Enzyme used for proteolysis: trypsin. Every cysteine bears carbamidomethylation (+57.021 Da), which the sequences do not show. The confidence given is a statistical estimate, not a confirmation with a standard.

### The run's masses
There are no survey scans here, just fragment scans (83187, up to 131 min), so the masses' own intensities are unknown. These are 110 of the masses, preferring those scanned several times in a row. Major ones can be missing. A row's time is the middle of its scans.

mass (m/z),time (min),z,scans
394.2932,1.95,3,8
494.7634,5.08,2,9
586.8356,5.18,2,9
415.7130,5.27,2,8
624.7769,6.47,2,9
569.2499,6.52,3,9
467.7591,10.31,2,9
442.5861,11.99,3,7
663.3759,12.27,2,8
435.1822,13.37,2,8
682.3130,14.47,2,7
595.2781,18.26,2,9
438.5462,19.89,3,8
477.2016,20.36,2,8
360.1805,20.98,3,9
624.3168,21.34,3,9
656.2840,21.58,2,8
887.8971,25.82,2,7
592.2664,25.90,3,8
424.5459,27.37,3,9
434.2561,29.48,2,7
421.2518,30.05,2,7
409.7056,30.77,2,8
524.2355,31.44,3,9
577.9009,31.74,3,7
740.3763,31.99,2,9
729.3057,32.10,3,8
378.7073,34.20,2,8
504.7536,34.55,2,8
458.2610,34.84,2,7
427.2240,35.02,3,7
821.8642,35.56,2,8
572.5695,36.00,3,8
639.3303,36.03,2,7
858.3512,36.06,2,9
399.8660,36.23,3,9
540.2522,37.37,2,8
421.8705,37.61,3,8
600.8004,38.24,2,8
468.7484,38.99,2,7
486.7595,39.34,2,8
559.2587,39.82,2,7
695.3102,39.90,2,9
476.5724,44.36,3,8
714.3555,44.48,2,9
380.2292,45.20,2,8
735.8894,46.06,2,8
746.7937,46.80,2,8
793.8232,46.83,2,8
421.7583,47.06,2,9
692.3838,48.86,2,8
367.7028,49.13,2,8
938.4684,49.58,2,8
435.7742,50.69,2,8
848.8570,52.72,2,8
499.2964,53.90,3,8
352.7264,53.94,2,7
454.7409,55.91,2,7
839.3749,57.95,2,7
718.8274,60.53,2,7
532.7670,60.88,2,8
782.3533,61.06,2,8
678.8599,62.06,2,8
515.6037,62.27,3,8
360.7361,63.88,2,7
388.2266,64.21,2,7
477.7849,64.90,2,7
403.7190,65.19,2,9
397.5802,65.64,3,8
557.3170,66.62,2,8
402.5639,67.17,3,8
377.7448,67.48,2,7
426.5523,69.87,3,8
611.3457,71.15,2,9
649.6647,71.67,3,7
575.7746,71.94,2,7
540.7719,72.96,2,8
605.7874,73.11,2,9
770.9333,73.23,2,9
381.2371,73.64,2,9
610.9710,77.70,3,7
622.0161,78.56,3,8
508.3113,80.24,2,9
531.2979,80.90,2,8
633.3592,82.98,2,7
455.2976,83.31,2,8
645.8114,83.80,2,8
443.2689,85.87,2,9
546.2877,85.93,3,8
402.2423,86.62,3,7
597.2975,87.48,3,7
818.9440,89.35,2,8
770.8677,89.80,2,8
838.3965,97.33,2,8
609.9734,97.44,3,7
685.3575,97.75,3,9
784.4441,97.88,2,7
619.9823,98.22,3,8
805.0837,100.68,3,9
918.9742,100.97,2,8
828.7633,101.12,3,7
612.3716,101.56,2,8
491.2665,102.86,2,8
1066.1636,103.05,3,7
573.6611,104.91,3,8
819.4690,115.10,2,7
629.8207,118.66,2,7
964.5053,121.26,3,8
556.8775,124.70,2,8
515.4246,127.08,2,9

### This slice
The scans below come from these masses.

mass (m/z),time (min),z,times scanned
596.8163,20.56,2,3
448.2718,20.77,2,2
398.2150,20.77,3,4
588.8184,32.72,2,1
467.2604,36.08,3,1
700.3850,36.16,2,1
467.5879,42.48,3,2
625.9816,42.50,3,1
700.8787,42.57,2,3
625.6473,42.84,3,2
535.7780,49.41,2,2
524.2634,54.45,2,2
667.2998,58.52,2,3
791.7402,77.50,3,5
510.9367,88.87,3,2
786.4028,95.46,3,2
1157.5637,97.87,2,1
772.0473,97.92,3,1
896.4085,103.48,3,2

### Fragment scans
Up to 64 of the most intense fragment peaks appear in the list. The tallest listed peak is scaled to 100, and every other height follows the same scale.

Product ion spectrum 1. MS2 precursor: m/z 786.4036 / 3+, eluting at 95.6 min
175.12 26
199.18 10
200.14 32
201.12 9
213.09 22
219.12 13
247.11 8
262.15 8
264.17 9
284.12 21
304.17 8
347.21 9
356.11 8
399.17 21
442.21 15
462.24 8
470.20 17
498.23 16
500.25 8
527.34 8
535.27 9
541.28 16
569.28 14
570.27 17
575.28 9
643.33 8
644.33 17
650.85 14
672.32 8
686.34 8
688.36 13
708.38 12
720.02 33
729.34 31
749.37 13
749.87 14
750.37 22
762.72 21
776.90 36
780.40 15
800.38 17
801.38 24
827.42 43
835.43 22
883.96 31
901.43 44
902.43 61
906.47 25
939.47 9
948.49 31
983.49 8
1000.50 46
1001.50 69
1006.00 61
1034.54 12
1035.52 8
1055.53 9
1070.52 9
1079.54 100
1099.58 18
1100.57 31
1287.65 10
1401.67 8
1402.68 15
Leading candidate: AKFDELTHDLVEMTAEPVRR [99%]
Peaks accounted for: 175.12 is y1 | 200.14 is b2 | 264.17 is y4++ | 347.21 is b3 | 462.24 is b4 | 527.34 is y4 | 650.85 is y11++ | 708.38 is y12++ | 720.02 is y18+++ | 762.72 is y19+++ | 776.90 is y13++ | 780.40 is p-H2O+++ | 827.42 is y14++ | 883.96 is y15++ | 939.47 is y16-H2O++ | 948.49 is y16++ | 1006.00 is y17++ | 1070.52 is y18-H2O++ | 1079.54 is y18++

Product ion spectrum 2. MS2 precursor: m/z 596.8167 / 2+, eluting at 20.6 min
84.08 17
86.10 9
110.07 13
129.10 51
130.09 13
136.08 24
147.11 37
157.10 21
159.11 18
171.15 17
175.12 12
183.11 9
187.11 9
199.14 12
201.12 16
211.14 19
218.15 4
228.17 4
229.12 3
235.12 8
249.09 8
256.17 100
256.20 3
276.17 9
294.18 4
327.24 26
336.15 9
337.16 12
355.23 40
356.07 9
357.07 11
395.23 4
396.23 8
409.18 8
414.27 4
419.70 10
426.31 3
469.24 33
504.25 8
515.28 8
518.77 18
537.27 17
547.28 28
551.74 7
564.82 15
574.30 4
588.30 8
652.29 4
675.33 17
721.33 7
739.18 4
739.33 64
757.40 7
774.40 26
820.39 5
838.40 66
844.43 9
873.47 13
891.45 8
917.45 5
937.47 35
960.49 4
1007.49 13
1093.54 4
Leading candidate: VGVVVSDKM(+15.99)DK [99%]
Peaks accounted for: 84.08 is immonium K-NH3 | 129.10 is a2 | 130.09 is y1-NH3 | 147.11 is y1 | 157.10 is b2 | 159.11 is int VS-CO | 171.15 is int VV-CO | 187.11 is int VS | 199.14 is int VV | 228.17 is a3 | 256.17 is b3 | 327.24 is a4 | 355.23 is b4 | 409.18 is y3 | 419.70 is y7++ | 469.24 is y8++ | 515.28 is y10-CH4SO++ | 518.77 is y9++ | 537.27 is y4 | 547.28 is y10++ | 564.82 is p-CH4SO++ | 588.30 is p-NH3++ | 652.29 is y5 | 675.33 is y6-CH4SO | 739.33 is y6 | 774.40 is y7-CH4SO | 820.39 is y7-H2O | 838.40 is y7 | 873.47 is y8-CH4SO | 937.47 is y8

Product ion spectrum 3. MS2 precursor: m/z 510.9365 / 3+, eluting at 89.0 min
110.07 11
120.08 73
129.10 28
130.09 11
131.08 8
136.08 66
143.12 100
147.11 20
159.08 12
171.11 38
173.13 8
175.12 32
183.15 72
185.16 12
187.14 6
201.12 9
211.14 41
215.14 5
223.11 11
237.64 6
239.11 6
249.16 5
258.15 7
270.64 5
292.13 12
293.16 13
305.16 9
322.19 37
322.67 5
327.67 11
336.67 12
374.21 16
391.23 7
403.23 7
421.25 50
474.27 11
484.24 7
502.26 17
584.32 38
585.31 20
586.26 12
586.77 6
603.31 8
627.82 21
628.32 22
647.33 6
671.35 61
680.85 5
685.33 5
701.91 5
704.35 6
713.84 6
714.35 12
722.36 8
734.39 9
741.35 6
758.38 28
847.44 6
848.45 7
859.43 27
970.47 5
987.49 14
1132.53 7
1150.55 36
Leading candidate: AVPIYQTSSYVFR [99%]
Peaks accounted for: 120.08 is immonium F | 136.08 is immonium Y | 143.12 is a2 | 171.11 is b2 | 175.12 is y1 | 183.15 is int PI-CO | 211.14 is int PI | 292.13 is int YQ | 305.16 is y2-NH3 | 322.19 is y2 | 327.67 is y5-NH3++ | 374.21 is int PIY | 421.25 is y3 | 502.26 is int PIYQ | 584.32 is y4 | 603.31 is int PIYQT | 671.35 is y5 | 680.85 is y11++ | 758.38 is y6 | 859.43 is y7 | 970.47 is y8-NH3 | 987.49 is y8 | 1132.53 is y9-H2O | 1150.55 is y9

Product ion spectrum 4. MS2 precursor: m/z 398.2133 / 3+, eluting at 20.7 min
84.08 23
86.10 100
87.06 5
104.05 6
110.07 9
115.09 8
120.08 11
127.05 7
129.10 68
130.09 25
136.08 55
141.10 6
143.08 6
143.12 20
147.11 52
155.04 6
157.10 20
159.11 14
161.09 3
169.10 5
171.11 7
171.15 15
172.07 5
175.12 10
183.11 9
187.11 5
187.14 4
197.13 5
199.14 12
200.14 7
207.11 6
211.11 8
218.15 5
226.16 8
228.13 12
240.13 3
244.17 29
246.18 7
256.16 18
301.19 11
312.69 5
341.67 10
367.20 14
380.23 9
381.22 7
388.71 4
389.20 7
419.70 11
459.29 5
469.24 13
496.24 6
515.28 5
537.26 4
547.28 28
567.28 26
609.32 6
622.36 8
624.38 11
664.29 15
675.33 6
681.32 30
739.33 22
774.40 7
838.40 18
Same neutral mass as scan 2, at another charge and at about the same time. Recurring here: scan 2's b2, b3, y1, y6, y7, y7++, y8++ and y10++.
Leading candidate: VGVVVSDKM(+15.99)DK [99%]
Peaks accounted for: 84.08 is immonium K-NH3 | 104.05 is immonium M | 129.10 is a2 | 130.09 is y1-NH3 | 147.11 is y1 | 157.10 is b2 | 256.16 is b3 | 419.70 is y7++ | 469.24 is y8++ | 515.28 is y10-CH4SO++ | 547.28 is y10++ | 675.33 is y6-CH4SO | 739.33 is y6 | 774.40 is y7-CH4SO | 838.40 is y7

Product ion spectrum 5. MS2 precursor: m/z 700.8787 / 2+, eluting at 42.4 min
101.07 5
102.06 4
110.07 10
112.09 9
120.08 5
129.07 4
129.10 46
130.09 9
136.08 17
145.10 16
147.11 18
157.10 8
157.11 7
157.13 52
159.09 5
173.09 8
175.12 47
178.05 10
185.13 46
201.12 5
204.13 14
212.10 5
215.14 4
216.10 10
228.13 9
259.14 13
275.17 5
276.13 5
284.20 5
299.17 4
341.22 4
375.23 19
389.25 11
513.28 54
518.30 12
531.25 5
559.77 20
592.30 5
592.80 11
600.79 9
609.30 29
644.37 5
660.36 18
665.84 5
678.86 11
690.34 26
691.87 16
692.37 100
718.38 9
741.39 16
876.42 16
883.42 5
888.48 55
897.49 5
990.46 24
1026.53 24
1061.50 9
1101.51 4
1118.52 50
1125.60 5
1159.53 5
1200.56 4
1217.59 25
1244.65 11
Leading candidate: RIQN(+0.98)VEGVEVTR [95%]
Peaks accounted for: 101.07 is immonium Q | 102.06 is immonium E | 112.09 is immonium R-NH3 | 157.11 is y1-H2O | 175.12 is y1 | 259.14 is y2-NH3 | 375.23 is y3 | 513.28 is b4 | 660.36 is y6 | 691.87 is p-H2O++ | 692.37 is p-NH3++ | 741.39 is b6 | 888.48 is y8 | 1026.53 is b9 | 1125.60 is b10 | 1244.65 is y11

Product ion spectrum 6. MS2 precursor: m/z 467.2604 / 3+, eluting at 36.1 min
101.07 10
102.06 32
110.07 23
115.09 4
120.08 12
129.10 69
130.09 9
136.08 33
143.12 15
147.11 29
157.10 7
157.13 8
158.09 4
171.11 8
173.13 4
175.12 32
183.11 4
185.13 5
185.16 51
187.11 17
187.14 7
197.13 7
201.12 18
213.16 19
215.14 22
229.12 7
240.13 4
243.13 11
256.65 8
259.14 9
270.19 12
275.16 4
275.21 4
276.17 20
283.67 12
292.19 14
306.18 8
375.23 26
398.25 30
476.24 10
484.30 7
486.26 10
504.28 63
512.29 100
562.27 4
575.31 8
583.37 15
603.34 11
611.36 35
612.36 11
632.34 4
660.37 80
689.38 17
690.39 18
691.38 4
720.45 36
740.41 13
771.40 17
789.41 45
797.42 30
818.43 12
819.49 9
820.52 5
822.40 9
Compared with scan 5, the neutral mass is about 0.98 Da lighter. The peaks in common include scan 5's y1, y3 and y6. Moved by the same mass: scan 5's b4 to 512.29, b6 to 740.41.
Leading candidate: RIQNVEGVEVTR [99%]
Peaks accounted for: 101.07 is immonium Q | 102.06 is immonium E | 129.10 is int GV-CO | 157.10 is int GV | 158.09 is y1-NH3 | 173.13 is int VT-CO | 175.12 is y1 | 183.11 is int VT-H2O | 201.12 is int VT | 229.12 is int VE | 256.65 is b4++ | 259.14 is y2-NH3 | 270.19 is b2 | 276.17 is y2 | 306.18 is b5++ | 375.23 is y3 | 398.25 is b3 | 484.30 is a4 | 486.26 is y4-H2O | 504.28 is y4 | 512.29 is b4 | 603.34 is y5 | 611.36 is b5 | 660.37 is y6 | 740.41 is b6 | 771.40 is y7-H2O | 789.41 is y7 | 797.42 is b7

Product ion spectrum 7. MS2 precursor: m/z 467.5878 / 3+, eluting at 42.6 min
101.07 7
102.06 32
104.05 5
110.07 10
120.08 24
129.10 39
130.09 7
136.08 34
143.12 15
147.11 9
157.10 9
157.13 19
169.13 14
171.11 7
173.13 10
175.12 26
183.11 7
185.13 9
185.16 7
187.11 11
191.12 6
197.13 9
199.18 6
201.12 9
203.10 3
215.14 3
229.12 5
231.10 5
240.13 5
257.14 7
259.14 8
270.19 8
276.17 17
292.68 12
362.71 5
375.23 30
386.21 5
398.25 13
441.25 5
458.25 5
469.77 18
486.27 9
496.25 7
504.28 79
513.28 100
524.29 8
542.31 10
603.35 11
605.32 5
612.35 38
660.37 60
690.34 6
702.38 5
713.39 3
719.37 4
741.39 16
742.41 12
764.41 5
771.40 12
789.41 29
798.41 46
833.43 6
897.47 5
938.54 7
Same neutral mass as scan 5, in a different charge state and at about the same time. Recurring here: scan 5's b4, b6, y1, y3 and y6.
Leading candidate: RIQN(+0.98)VEGVEVTR [95%]
Peaks accounted for: 101.07 is immonium Q | 102.06 is immonium E | 129.10 is int GV-CO | 157.10 is int GV | 173.13 is int VT-CO | 175.12 is y1 | 183.11 is int VT-H2O | 191.12 is b3-NH3++ | 201.12 is int VT | 229.12 is int VE | 257.14 is b4++ | 259.14 is y2-NH3 | 270.19 is b2 | 276.17 is y2 | 375.23 is y3 | 398.25 is b3 | 486.27 is y4-H2O | 496.25 is b4-NH3 | 504.28 is y4 | 513.28 is b4 | 603.35 is y5 | 612.35 is b5 | 660.37 is y6 | 713.39 is a6 | 741.39 is b6 | 771.40 is y7-H2O | 789.41 is y7 | 798.41 is b7

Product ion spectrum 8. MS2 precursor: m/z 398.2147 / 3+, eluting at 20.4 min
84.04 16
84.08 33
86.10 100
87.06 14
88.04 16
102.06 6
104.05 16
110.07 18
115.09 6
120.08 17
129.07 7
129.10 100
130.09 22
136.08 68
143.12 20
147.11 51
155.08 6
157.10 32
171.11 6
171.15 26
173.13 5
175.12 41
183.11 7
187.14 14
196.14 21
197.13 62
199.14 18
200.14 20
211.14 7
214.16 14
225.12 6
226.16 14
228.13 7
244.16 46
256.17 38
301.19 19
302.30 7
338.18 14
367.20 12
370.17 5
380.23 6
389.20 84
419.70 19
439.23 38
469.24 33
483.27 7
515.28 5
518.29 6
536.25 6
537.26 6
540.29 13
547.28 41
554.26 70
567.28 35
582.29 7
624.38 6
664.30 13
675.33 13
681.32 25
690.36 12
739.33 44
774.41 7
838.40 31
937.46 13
Same neutral mass as scan 2, at another charge and at about the same time. Recurring here: scan 2's b3, y1, y6, y7, y7++, y8, y8++ and y10++.
Leading candidate: VGVVVSDKM(+15.99)DK [98%]
Peaks accounted for: 84.08 is immonium K-NH3 | 88.04 is immonium D | 104.05 is immonium M | 129.10 is a2 | 130.09 is y1-NH3 | 147.11 is y1 | 157.10 is b2 | 256.17 is b3 | 370.17 is y6++ | 419.70 is y7++ | 469.24 is y8++ | 515.28 is y10-CH4SO++ | 547.28 is y10++ | 675.33 is y6-CH4SO | 739.33 is y6 | 838.40 is y7 | 937.46 is y8

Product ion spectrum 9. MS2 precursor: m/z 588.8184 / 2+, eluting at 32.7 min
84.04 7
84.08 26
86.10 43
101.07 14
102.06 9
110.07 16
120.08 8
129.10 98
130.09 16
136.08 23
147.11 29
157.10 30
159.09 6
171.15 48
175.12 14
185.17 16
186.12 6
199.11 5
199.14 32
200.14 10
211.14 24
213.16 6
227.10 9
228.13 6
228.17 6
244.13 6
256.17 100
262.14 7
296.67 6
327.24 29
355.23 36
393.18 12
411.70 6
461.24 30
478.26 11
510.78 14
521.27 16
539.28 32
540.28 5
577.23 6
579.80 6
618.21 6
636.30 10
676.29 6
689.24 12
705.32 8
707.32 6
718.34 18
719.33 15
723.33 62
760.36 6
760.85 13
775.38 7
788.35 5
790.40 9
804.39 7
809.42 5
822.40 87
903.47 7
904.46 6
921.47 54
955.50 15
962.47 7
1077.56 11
Relative to scan 4, this peptide measures about 16.00 Da lighter. Shared peaks include that scan's b2, b3 and y1. Shifted by that mass, divided by the ion's charge: that scan's y6 to 723.33, y7 to 822.40, y7++ to 411.70, y8++ to 461.24, y10++ to 539.28.
Leading candidate: VGVVVSDKMDK [99%]
Peaks accounted for: 84.08 is immonium K-NH3 | 129.10 is a2 | 130.09 is y1-NH3 | 147.11 is y1 | 157.10 is b2 | 171.15 is int VV-CO | 199.14 is int VV | 228.17 is a3 | 244.13 is y2-H2O | 256.17 is b3 | 262.14 is y2 | 327.24 is a4 | 355.23 is b4 | 393.18 is y3 | 411.70 is y7++ | 461.24 is y8++ | 510.78 is y9++ | 521.27 is y4 | 539.28 is y10++ | 636.30 is y5 | 705.32 is y6-H2O | 723.33 is y6 | 804.39 is y7-H2O | 822.40 is y7 | 921.47 is y8 | 1077.56 is y10

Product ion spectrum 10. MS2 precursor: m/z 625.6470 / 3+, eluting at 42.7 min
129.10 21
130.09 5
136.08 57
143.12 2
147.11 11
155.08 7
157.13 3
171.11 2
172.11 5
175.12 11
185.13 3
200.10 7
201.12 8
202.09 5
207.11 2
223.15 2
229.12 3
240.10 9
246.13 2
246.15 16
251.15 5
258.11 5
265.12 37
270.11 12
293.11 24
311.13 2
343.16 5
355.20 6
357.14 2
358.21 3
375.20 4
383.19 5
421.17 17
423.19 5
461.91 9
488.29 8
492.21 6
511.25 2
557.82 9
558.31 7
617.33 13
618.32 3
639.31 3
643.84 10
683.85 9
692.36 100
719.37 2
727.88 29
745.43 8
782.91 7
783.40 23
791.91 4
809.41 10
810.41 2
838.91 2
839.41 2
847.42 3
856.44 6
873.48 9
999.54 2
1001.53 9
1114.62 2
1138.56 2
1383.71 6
Leading candidate: YEQAPNDIQAKEIEAR [98%]
Peaks accounted for: 136.08 is immonium Y | 172.11 is int QA-CO | 175.12 is y1 | 200.10 is int QA | 201.12 is int DI-CO | 229.12 is int DI | 240.10 is int EQ-H2O | 246.15 is y2 | 258.11 is int EQ | 265.12 is a2 | 293.11 is b2 | 343.16 is int NDI | 375.20 is y3 | 421.17 is b3 | 488.29 is y4 | 492.21 is b4 | 639.31 is int PNDIQA | 643.84 is y11++ | 683.85 is y12-NH3++ | 692.36 is y12++ | 719.37 is y13-NH3++ | 727.88 is y13++ | 782.91 is y14-H2O++ | 783.40 is y14-NH3++ | 791.91 is y14++ | 856.44 is y15++ | 1383.71 is y12

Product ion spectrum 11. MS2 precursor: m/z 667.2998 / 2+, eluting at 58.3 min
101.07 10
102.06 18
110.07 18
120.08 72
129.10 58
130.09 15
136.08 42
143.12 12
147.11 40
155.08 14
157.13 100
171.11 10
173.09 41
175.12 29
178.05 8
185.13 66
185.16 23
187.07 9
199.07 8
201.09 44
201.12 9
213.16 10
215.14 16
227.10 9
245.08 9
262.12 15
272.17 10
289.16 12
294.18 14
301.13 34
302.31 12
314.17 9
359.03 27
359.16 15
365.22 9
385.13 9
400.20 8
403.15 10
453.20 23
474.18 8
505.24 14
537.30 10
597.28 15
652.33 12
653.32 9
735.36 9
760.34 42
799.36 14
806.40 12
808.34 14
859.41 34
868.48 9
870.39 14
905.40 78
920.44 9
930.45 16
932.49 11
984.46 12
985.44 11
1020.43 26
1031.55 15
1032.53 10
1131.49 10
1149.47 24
Leading candidate: ALEDPSSEWGDK [99%]
Peaks accounted for: 102.06 is immonium E | 129.10 is y1-H2O | 130.09 is y1-NH3 | 147.11 is y1 | 157.13 is a2 | 185.13 is b2 | 314.17 is b3 | 453.20 is y8++ | 505.24 is y4 | 808.34 is y7 | 905.40 is y8 | 1020.43 is y9 | 1149.47 is y10

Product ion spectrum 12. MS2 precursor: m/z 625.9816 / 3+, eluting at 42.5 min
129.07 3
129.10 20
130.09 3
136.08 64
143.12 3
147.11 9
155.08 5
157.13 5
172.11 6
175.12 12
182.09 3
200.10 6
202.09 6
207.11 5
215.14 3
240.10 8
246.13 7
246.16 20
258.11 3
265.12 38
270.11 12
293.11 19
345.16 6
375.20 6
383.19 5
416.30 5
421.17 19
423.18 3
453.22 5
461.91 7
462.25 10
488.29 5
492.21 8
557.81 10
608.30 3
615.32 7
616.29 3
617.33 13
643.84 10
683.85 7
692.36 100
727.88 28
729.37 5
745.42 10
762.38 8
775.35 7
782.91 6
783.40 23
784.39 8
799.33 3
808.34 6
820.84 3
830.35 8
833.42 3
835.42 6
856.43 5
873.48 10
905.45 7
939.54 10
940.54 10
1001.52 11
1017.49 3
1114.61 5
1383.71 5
Leading candidate: YEQAPNDIQAKEIEAR selected as M+1 [98%]
Peaks accounted for: 136.08 is immonium Y | 172.11 is int QA-CO | 175.12 is y1 | 200.10 is int QA | 240.10 is int EQ-H2O | 246.16 is y2 | 258.11 is int EQ | 265.12 is a2 | 293.11 is b2 | 375.20 is y3 | 421.17 is b3 | 488.29 is y4 | 492.21 is b4 | 617.33 is y5 | 643.84 is y11++ | 683.85 is y12-NH3++ | 692.36 is y12++ | 727.88 is y13++ | 745.42 is y6 | 782.91 is y14-H2O++ | 783.40 is y14-NH3++ | 856.43 is y15++ | 1383.71 is y12

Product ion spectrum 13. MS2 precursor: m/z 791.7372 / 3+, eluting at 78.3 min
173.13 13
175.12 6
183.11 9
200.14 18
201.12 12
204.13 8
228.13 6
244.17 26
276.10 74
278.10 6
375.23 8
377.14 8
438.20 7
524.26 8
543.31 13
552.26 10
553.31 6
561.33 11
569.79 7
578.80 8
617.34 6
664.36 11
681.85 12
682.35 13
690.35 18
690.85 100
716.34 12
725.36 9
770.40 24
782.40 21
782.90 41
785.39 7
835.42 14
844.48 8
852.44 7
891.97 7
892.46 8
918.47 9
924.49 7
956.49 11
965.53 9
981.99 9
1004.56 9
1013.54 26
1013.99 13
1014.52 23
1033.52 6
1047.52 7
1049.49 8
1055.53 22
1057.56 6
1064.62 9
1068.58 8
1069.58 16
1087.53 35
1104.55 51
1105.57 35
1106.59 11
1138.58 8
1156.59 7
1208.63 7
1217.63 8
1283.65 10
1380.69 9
Compared with scan 1, the neutral mass is about 16.00 Da heavier. Recurring here: scan 1's b2 and y1. Moved by the same mass, divided by the ion's charge: that scan's y14++ to 835.42, y15++ to 891.97, y16++ to 956.49, y17++ to 1013.99, y18++ to 1087.53.
Leading candidate: AKFDELTHDLVEM(+15.99)TAEPVRR [90%]
Peaks accounted for: 175.12 is y1 | 183.11 is b2-NH3 | 200.14 is b2 | 690.85 is b12-H2O++ | 725.36 is y18+++ | 770.40 is p-CH4SO+++ | 835.42 is y14++ | 891.97 is y15++ | 924.49 is y16-CH4SO++ | 956.49 is y16++ | 981.99 is y17-CH4SO++ | 1013.99 is y17++ | 1055.53 is y18-CH4SO++ | 1087.53 is y18++ | 1104.55 is y9 | 1380.69 is b12-H2O

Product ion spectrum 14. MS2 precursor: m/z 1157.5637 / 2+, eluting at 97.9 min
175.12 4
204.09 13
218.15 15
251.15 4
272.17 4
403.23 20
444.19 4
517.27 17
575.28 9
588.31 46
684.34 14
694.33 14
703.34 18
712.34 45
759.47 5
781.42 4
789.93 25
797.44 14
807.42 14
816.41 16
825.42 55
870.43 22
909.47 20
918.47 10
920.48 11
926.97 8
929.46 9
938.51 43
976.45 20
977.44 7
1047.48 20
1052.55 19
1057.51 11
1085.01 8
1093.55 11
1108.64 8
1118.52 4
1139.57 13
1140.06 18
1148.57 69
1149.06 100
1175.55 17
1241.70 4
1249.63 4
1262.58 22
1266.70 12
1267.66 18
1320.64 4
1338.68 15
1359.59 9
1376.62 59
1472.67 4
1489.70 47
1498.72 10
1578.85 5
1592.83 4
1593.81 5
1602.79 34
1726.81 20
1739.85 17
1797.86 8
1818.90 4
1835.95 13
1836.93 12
Leading candidate: EAGGFLHLINSGAACLDANGQAK [99%]
Peaks accounted for: 218.15 is y2 | 251.15 is int LH | 403.23 is y4 | 444.19 is b5-H2O | 517.27 is y5 | 575.28 is b6 | 588.31 is y6 | 694.33 is b7-H2O | 703.34 is y7 | 712.34 is b7 | 807.42 is b8-H2O | 816.41 is y8 | 825.42 is b8 | 870.43 is y17++ | 918.47 is y18-NH3++ | 920.48 is b9-H2O | 926.97 is y18++ | 938.51 is b9 | 976.45 is y9 | 1047.48 is y10 | 1052.55 is b10 | 1057.51 is y21++ | 1118.52 is y11 | 1139.57 is b11 | 1148.57 is p-H2O++ | 1149.06 is p-NH3++ | 1175.55 is y12 | 1249.63 is b13-H2O | 1262.58 is y13 | 1267.66 is b13 | 1338.68 is b14 | 1359.59 is y14-NH3 | 1376.62 is y14 | 1472.67 is y15-NH3 | 1489.70 is y15 | 1498.72 is b15 | 1593.81 is b16-H2O | 1602.79 is y16 | 1726.81 is b17 | 1739.85 is y17 | 1797.86 is b18

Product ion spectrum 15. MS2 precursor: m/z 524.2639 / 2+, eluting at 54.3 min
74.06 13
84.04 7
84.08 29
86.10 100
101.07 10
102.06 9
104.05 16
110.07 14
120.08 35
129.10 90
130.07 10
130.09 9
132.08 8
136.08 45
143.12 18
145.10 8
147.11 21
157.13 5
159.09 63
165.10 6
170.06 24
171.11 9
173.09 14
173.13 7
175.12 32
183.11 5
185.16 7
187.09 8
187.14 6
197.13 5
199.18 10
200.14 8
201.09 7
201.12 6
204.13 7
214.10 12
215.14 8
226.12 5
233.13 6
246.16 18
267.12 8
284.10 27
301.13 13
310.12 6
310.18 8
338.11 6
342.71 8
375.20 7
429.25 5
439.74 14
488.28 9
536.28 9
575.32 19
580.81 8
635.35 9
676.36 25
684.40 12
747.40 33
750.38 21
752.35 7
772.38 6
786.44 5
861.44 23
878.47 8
Leading candidate: WNATSLEAR [99%]
Peaks accounted for: 74.06 is immonium T | 84.04 is immonium E-H2O | 86.10 is immonium L/I | 102.06 is immonium E | 159.09 is immonium W | 175.12 is y1 | 246.16 is y2 | 284.10 is b2-NH3 | 301.13 is b2 | 375.20 is y3 | 488.28 is y4 | 575.32 is y5 | 676.36 is y6 | 747.40 is y7 | 861.44 is y8

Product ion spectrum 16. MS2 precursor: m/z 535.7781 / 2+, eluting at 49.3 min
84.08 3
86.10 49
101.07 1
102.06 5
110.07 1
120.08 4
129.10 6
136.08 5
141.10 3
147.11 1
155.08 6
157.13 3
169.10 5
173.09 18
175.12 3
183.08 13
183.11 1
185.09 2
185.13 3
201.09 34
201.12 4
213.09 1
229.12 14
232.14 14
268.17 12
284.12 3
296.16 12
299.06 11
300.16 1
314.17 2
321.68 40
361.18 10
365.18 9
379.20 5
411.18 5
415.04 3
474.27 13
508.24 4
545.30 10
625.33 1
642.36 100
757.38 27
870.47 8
Leading candidate: EAIDPALEGR [99%]
Peaks accounted for: 86.10 is immonium L/I | 102.06 is a1 | 141.10 is int PA-CO | 157.13 is int AI-CO | 169.10 is int PA | 173.09 is a2 | 175.12 is y1 | 183.08 is b2-H2O | 185.09 is int DP-CO | 185.13 is int AI | 201.09 is b2 | 213.09 is int DP | 229.12 is int ID | 232.14 is y2 | 284.12 is int DPA | 296.16 is b3-H2O | 300.16 is int AID | 314.17 is b3 | 321.68 is y6++ | 361.18 is y3 | 379.20 is y7++ | 411.18 is b4-H2O | 474.27 is y4 | 508.24 is b5-H2O | 545.30 is y5 | 625.33 is y6-NH3 | 642.36 is y6 | 757.38 is y7 | 870.47 is y8

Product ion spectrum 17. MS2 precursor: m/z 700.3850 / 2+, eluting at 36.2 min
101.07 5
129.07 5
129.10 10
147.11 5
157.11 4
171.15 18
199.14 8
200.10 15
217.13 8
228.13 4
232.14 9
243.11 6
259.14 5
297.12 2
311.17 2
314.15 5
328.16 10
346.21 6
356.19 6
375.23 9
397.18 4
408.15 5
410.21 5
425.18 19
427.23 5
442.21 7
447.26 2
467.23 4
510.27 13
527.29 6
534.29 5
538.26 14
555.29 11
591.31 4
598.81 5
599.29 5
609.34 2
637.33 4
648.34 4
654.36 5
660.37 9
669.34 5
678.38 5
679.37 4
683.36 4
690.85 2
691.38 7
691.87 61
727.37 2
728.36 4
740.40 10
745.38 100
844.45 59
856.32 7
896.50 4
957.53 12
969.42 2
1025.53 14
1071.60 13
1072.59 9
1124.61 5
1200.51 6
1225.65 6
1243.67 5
Same neutral mass as scan 6, in a different charge state and at about the same time. Shared peaks include that scan's b6, y3 and y6.
Leading candidate: RIQNVEGVEVTR [99%]
Peaks accounted for: 101.07 is immonium Q | 157.11 is y1-H2O | 259.14 is y2-NH3 | 356.19 is int IQN | 375.23 is y3 | 660.37 is y6 | 691.38 is p-H2O++ | 691.87 is p-NH3++ | 740.40 is b6 | 896.50 is b8 | 1025.53 is b9 | 1124.61 is b10 | 1225.65 is b11 | 1243.67 is y11

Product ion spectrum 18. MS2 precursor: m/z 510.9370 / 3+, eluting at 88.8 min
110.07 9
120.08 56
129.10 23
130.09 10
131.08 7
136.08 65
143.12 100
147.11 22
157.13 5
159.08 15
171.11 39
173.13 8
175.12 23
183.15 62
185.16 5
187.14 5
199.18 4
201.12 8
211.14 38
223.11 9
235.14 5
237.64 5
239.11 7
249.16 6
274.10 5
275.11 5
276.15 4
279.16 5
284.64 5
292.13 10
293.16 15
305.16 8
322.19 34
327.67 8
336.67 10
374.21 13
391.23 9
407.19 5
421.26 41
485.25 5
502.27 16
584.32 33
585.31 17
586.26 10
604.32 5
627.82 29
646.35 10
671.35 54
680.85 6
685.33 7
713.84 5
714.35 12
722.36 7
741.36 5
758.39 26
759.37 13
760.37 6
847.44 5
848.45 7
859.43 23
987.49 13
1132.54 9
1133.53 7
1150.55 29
Same precursor as scan 3 and at about the same time. Shared peaks include that scan's y3, y4, y5, y6, y7, y8, y9 and y11++.
Leading candidate: AVPIYQTSSYVFR [99%]
Peaks accounted for: 120.08 is immonium F | 136.08 is immonium Y | 143.12 is a2 | 171.11 is b2 | 175.12 is y1 | 183.15 is int PI-CO | 211.14 is int PI | 292.13 is int YQ | 305.16 is y2-NH3 | 322.19 is y2 | 327.67 is y5-NH3++ | 374.21 is int PIY | 421.26 is y3 | 485.25 is y8-H2O++ | 502.27 is int PIYQ | 584.32 is y4 | 671.35 is y5 | 680.85 is y11++ | 741.36 is y6-NH3 | 758.39 is y6 | 859.43 is y7 | 987.49 is y8 | 1132.54 is y9-H2O | 1133.53 is y9-NH3 | 1150.55 is y9

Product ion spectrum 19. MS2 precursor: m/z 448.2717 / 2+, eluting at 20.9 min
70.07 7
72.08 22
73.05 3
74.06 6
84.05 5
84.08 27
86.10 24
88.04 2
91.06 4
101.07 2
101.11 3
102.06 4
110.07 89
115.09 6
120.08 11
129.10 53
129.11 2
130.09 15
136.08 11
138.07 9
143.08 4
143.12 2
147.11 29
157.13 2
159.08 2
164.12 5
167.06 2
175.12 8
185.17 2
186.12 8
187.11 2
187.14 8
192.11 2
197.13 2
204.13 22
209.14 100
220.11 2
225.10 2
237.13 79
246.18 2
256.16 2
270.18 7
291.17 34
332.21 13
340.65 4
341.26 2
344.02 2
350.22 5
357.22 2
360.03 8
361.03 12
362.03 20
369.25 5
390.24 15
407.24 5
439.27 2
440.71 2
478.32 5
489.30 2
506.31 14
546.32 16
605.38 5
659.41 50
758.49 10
Leading candidate: HVIGVVSGK [99%]
Peaks accounted for: 72.08 is immonium V | 84.08 is immonium K-NH3 | 86.10 is immonium L/I | 101.11 is immonium K | 110.07 is immonium H | 129.10 is y1-H2O | 130.09 is y1-NH3 | 147.11 is y1 | 186.12 is y2-H2O | 187.11 is y2-NH3 | 204.13 is y2 | 209.14 is a2 | 237.13 is b2 | 256.16 is int GVV | 270.18 is int VIG | 291.17 is y3 | 332.21 is b3-H2O | 350.22 is b3 | 369.25 is int VIGV | 390.24 is y4 | 407.24 is b4 | 439.27 is p-H2O++ | 489.30 is y5 | 506.31 is b5 | 546.32 is y6 | 605.38 is b6 | 659.41 is y7 | 758.49 is y8

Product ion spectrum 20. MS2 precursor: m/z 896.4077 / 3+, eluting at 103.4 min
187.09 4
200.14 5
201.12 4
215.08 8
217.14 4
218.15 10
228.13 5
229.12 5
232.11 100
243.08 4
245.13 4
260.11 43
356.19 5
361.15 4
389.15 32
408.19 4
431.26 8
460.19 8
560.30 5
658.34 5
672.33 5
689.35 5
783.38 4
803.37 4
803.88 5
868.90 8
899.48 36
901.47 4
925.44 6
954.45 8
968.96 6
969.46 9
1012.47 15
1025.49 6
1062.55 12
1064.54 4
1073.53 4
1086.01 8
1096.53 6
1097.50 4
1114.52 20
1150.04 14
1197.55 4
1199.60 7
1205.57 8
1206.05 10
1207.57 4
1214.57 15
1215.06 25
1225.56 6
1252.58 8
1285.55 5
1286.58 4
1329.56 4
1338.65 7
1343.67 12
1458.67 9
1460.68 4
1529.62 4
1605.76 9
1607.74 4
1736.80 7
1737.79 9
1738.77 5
Leading candidate: CVEAGFSSIMFDGSHYPIEENVAK [99%]
Peaks accounted for: 200.14 is y2-H2O | 201.12 is y2-NH3 | 217.14 is int IM-CO | 218.15 is y2 | 229.12 is int VE | 232.11 is a2 | 245.13 is int IM | 260.11 is b2 | 361.15 is a3 | 389.15 is b3 | 431.26 is y4 | 460.19 is b4 | 560.30 is y5 | 672.33 is y12++ | 689.35 is y6 | 803.37 is y14++ | 803.88 is y14++ isotope | 868.90 is y15++ | 899.48 is y8 | 925.44 is y16++ | 968.96 is y17++ | 969.46 is y17++ isotope | 1012.47 is y18++ | 1062.55 is y9 | 1086.01 is y19++ | 1114.52 is y20++ | 1150.04 is y21++ | 1199.60 is y10 | 1205.57 is y22-H2O++ | 1206.05 is y22-NH3++ | 1214.57 is y22++ | 1215.06 is y22++ isotope | 1343.67 is y12 | 1458.67 is y13 | 1605.76 is y14 | 1736.80 is y15 | 1737.79 is y15 isotope

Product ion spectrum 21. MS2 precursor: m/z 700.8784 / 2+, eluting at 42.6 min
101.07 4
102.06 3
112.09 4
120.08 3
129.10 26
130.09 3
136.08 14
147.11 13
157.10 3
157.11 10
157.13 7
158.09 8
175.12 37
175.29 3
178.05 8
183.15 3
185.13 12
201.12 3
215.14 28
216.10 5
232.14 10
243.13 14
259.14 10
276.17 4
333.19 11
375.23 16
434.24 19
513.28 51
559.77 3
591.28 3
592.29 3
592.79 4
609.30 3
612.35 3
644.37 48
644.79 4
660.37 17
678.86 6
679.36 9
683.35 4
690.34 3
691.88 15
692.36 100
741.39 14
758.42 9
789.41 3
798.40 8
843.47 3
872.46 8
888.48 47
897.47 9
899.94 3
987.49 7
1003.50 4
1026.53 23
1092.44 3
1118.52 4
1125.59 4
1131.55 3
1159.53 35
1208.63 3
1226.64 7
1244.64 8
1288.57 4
The same precursor as scan 5 and at about the same time. Recurring here: that scan's b6, b9, b10, y1, y3, y6, y8 and y11.
Leading candidate: RIQN(+0.98)VEGVEVTR [99%]
Peaks accounted for: 101.07 is immonium Q | 102.06 is immonium E | 112.09 is immonium R-NH3 | 129.10 is int GV-CO | 157.10 is int GV | 157.11 is y1-H2O | 158.09 is y1-NH3 | 175.12 is y1 | 201.12 is int VT | 259.14 is y2-NH3 | 276.17 is y2 | 375.23 is y3 | 513.28 is b4 | 612.35 is b5 | 660.37 is y6 | 691.88 is p-H2O++ | 692.36 is p-NH3++ | 741.39 is b6 | 789.41 is y7 | 798.40 is b7 | 888.48 is y8 | 897.47 is b8 | 1003.50 is y9 | 1026.53 is b9 | 1125.59 is b10 | 1131.55 is y10 | 1208.63 is b11-H2O | 1226.64 is b11 | 1244.64 is y11

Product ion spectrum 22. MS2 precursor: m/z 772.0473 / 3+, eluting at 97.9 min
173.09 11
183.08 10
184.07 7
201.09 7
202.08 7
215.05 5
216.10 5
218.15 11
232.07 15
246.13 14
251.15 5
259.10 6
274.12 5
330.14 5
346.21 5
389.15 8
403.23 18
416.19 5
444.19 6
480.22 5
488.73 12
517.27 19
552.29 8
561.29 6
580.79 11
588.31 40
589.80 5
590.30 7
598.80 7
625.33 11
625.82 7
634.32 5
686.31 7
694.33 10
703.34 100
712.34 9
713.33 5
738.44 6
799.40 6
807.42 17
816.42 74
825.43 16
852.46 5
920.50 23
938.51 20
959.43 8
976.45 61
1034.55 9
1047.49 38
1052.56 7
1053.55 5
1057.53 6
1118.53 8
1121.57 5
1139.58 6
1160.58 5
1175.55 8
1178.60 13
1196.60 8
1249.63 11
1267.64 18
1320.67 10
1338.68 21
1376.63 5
Same neutral mass as scan 14, at another charge and at about the same time. The peaks in common include that scan's y7, y8, y9, y10, y11, y12, y14 and y21++.
Leading candidate: EAGGFLHLINSGAACLDANGQAK [99%]
Peaks accounted for: 173.09 is a2 | 183.08 is b2-H2O | 184.07 is int NS-H2O | 201.09 is b2 | 202.08 is int NS | 216.10 is int SGA | 218.15 is y2 | 232.07 is int AC | 246.13 is int CL-CO | 251.15 is int LH | 259.10 is int NSG | 274.12 is int CL | 330.14 is int NSGA | 346.21 is y3 | 389.15 is int CLD | 403.23 is y4 | 444.19 is b5-H2O | 488.73 is y9++ | 517.27 is y5 | 561.29 is b11-H2O++ | 588.31 is y6 | 589.80 is b12-H2O++ | 590.30 is b12-NH3++ | 598.80 is b12++ | 625.82 is b13-NH3++ | 634.32 is b13++ | 686.31 is y7-NH3 | 694.33 is b7-H2O | 703.34 is y7 | 712.34 is b7 | 799.40 is y8-NH3 | 807.42 is b8-H2O | 816.42 is y8 | 825.43 is b8 | 920.50 is b9-H2O | 938.51 is b9 | 959.43 is y9-NH3 | 976.45 is y9 | 1034.55 is b10-H2O | 1047.49 is y10 | 1052.56 is b10 | 1057.53 is y21++ | 1118.53 is y11 | 1121.57 is b11-H2O | 1139.58 is b11 | 1175.55 is y12 | 1178.60 is b12-H2O | 1196.60 is b12 | 1249.63 is b13-H2O | 1267.64 is b13 | 1320.67 is b14-H2O | 1338.68 is b14 | 1376.63 is y14

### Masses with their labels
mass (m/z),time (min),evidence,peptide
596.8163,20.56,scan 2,VGVVVSDKM(+15.99)DK
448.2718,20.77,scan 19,HVIGVVSGK
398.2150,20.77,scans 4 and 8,VGVVVSDKM(+15.99)DK
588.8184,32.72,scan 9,VGVVVSDKMDK
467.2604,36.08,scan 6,RIQNVEGVEVTR
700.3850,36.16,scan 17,RIQNVEGVEVTR
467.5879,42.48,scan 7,RIQN(+0.98)VEGVEVTR
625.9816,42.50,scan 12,YEQAPNDIQAKEIEAR selected as M+1
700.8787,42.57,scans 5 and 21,RIQN(+0.98)VEGVEVTR
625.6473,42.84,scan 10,YEQAPNDIQAKEIEAR
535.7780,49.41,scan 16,EAIDPALEGR
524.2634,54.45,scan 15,WNATSLEAR
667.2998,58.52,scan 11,ALEDPSSEWGDK
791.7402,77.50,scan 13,AKFDELTHDLVEM(+15.99)TAEPVRR
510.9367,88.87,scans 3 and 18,AVPIYQTSSYVFR
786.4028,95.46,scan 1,AKFDELTHDLVEMTAEPVRR
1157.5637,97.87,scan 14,EAGGFLHLINSGAACLDANGQAK
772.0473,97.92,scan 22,EAGGFLHLINSGAACLDANGQAK
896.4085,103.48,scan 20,CVEAGFSSIMFDGSHYPIEENVAK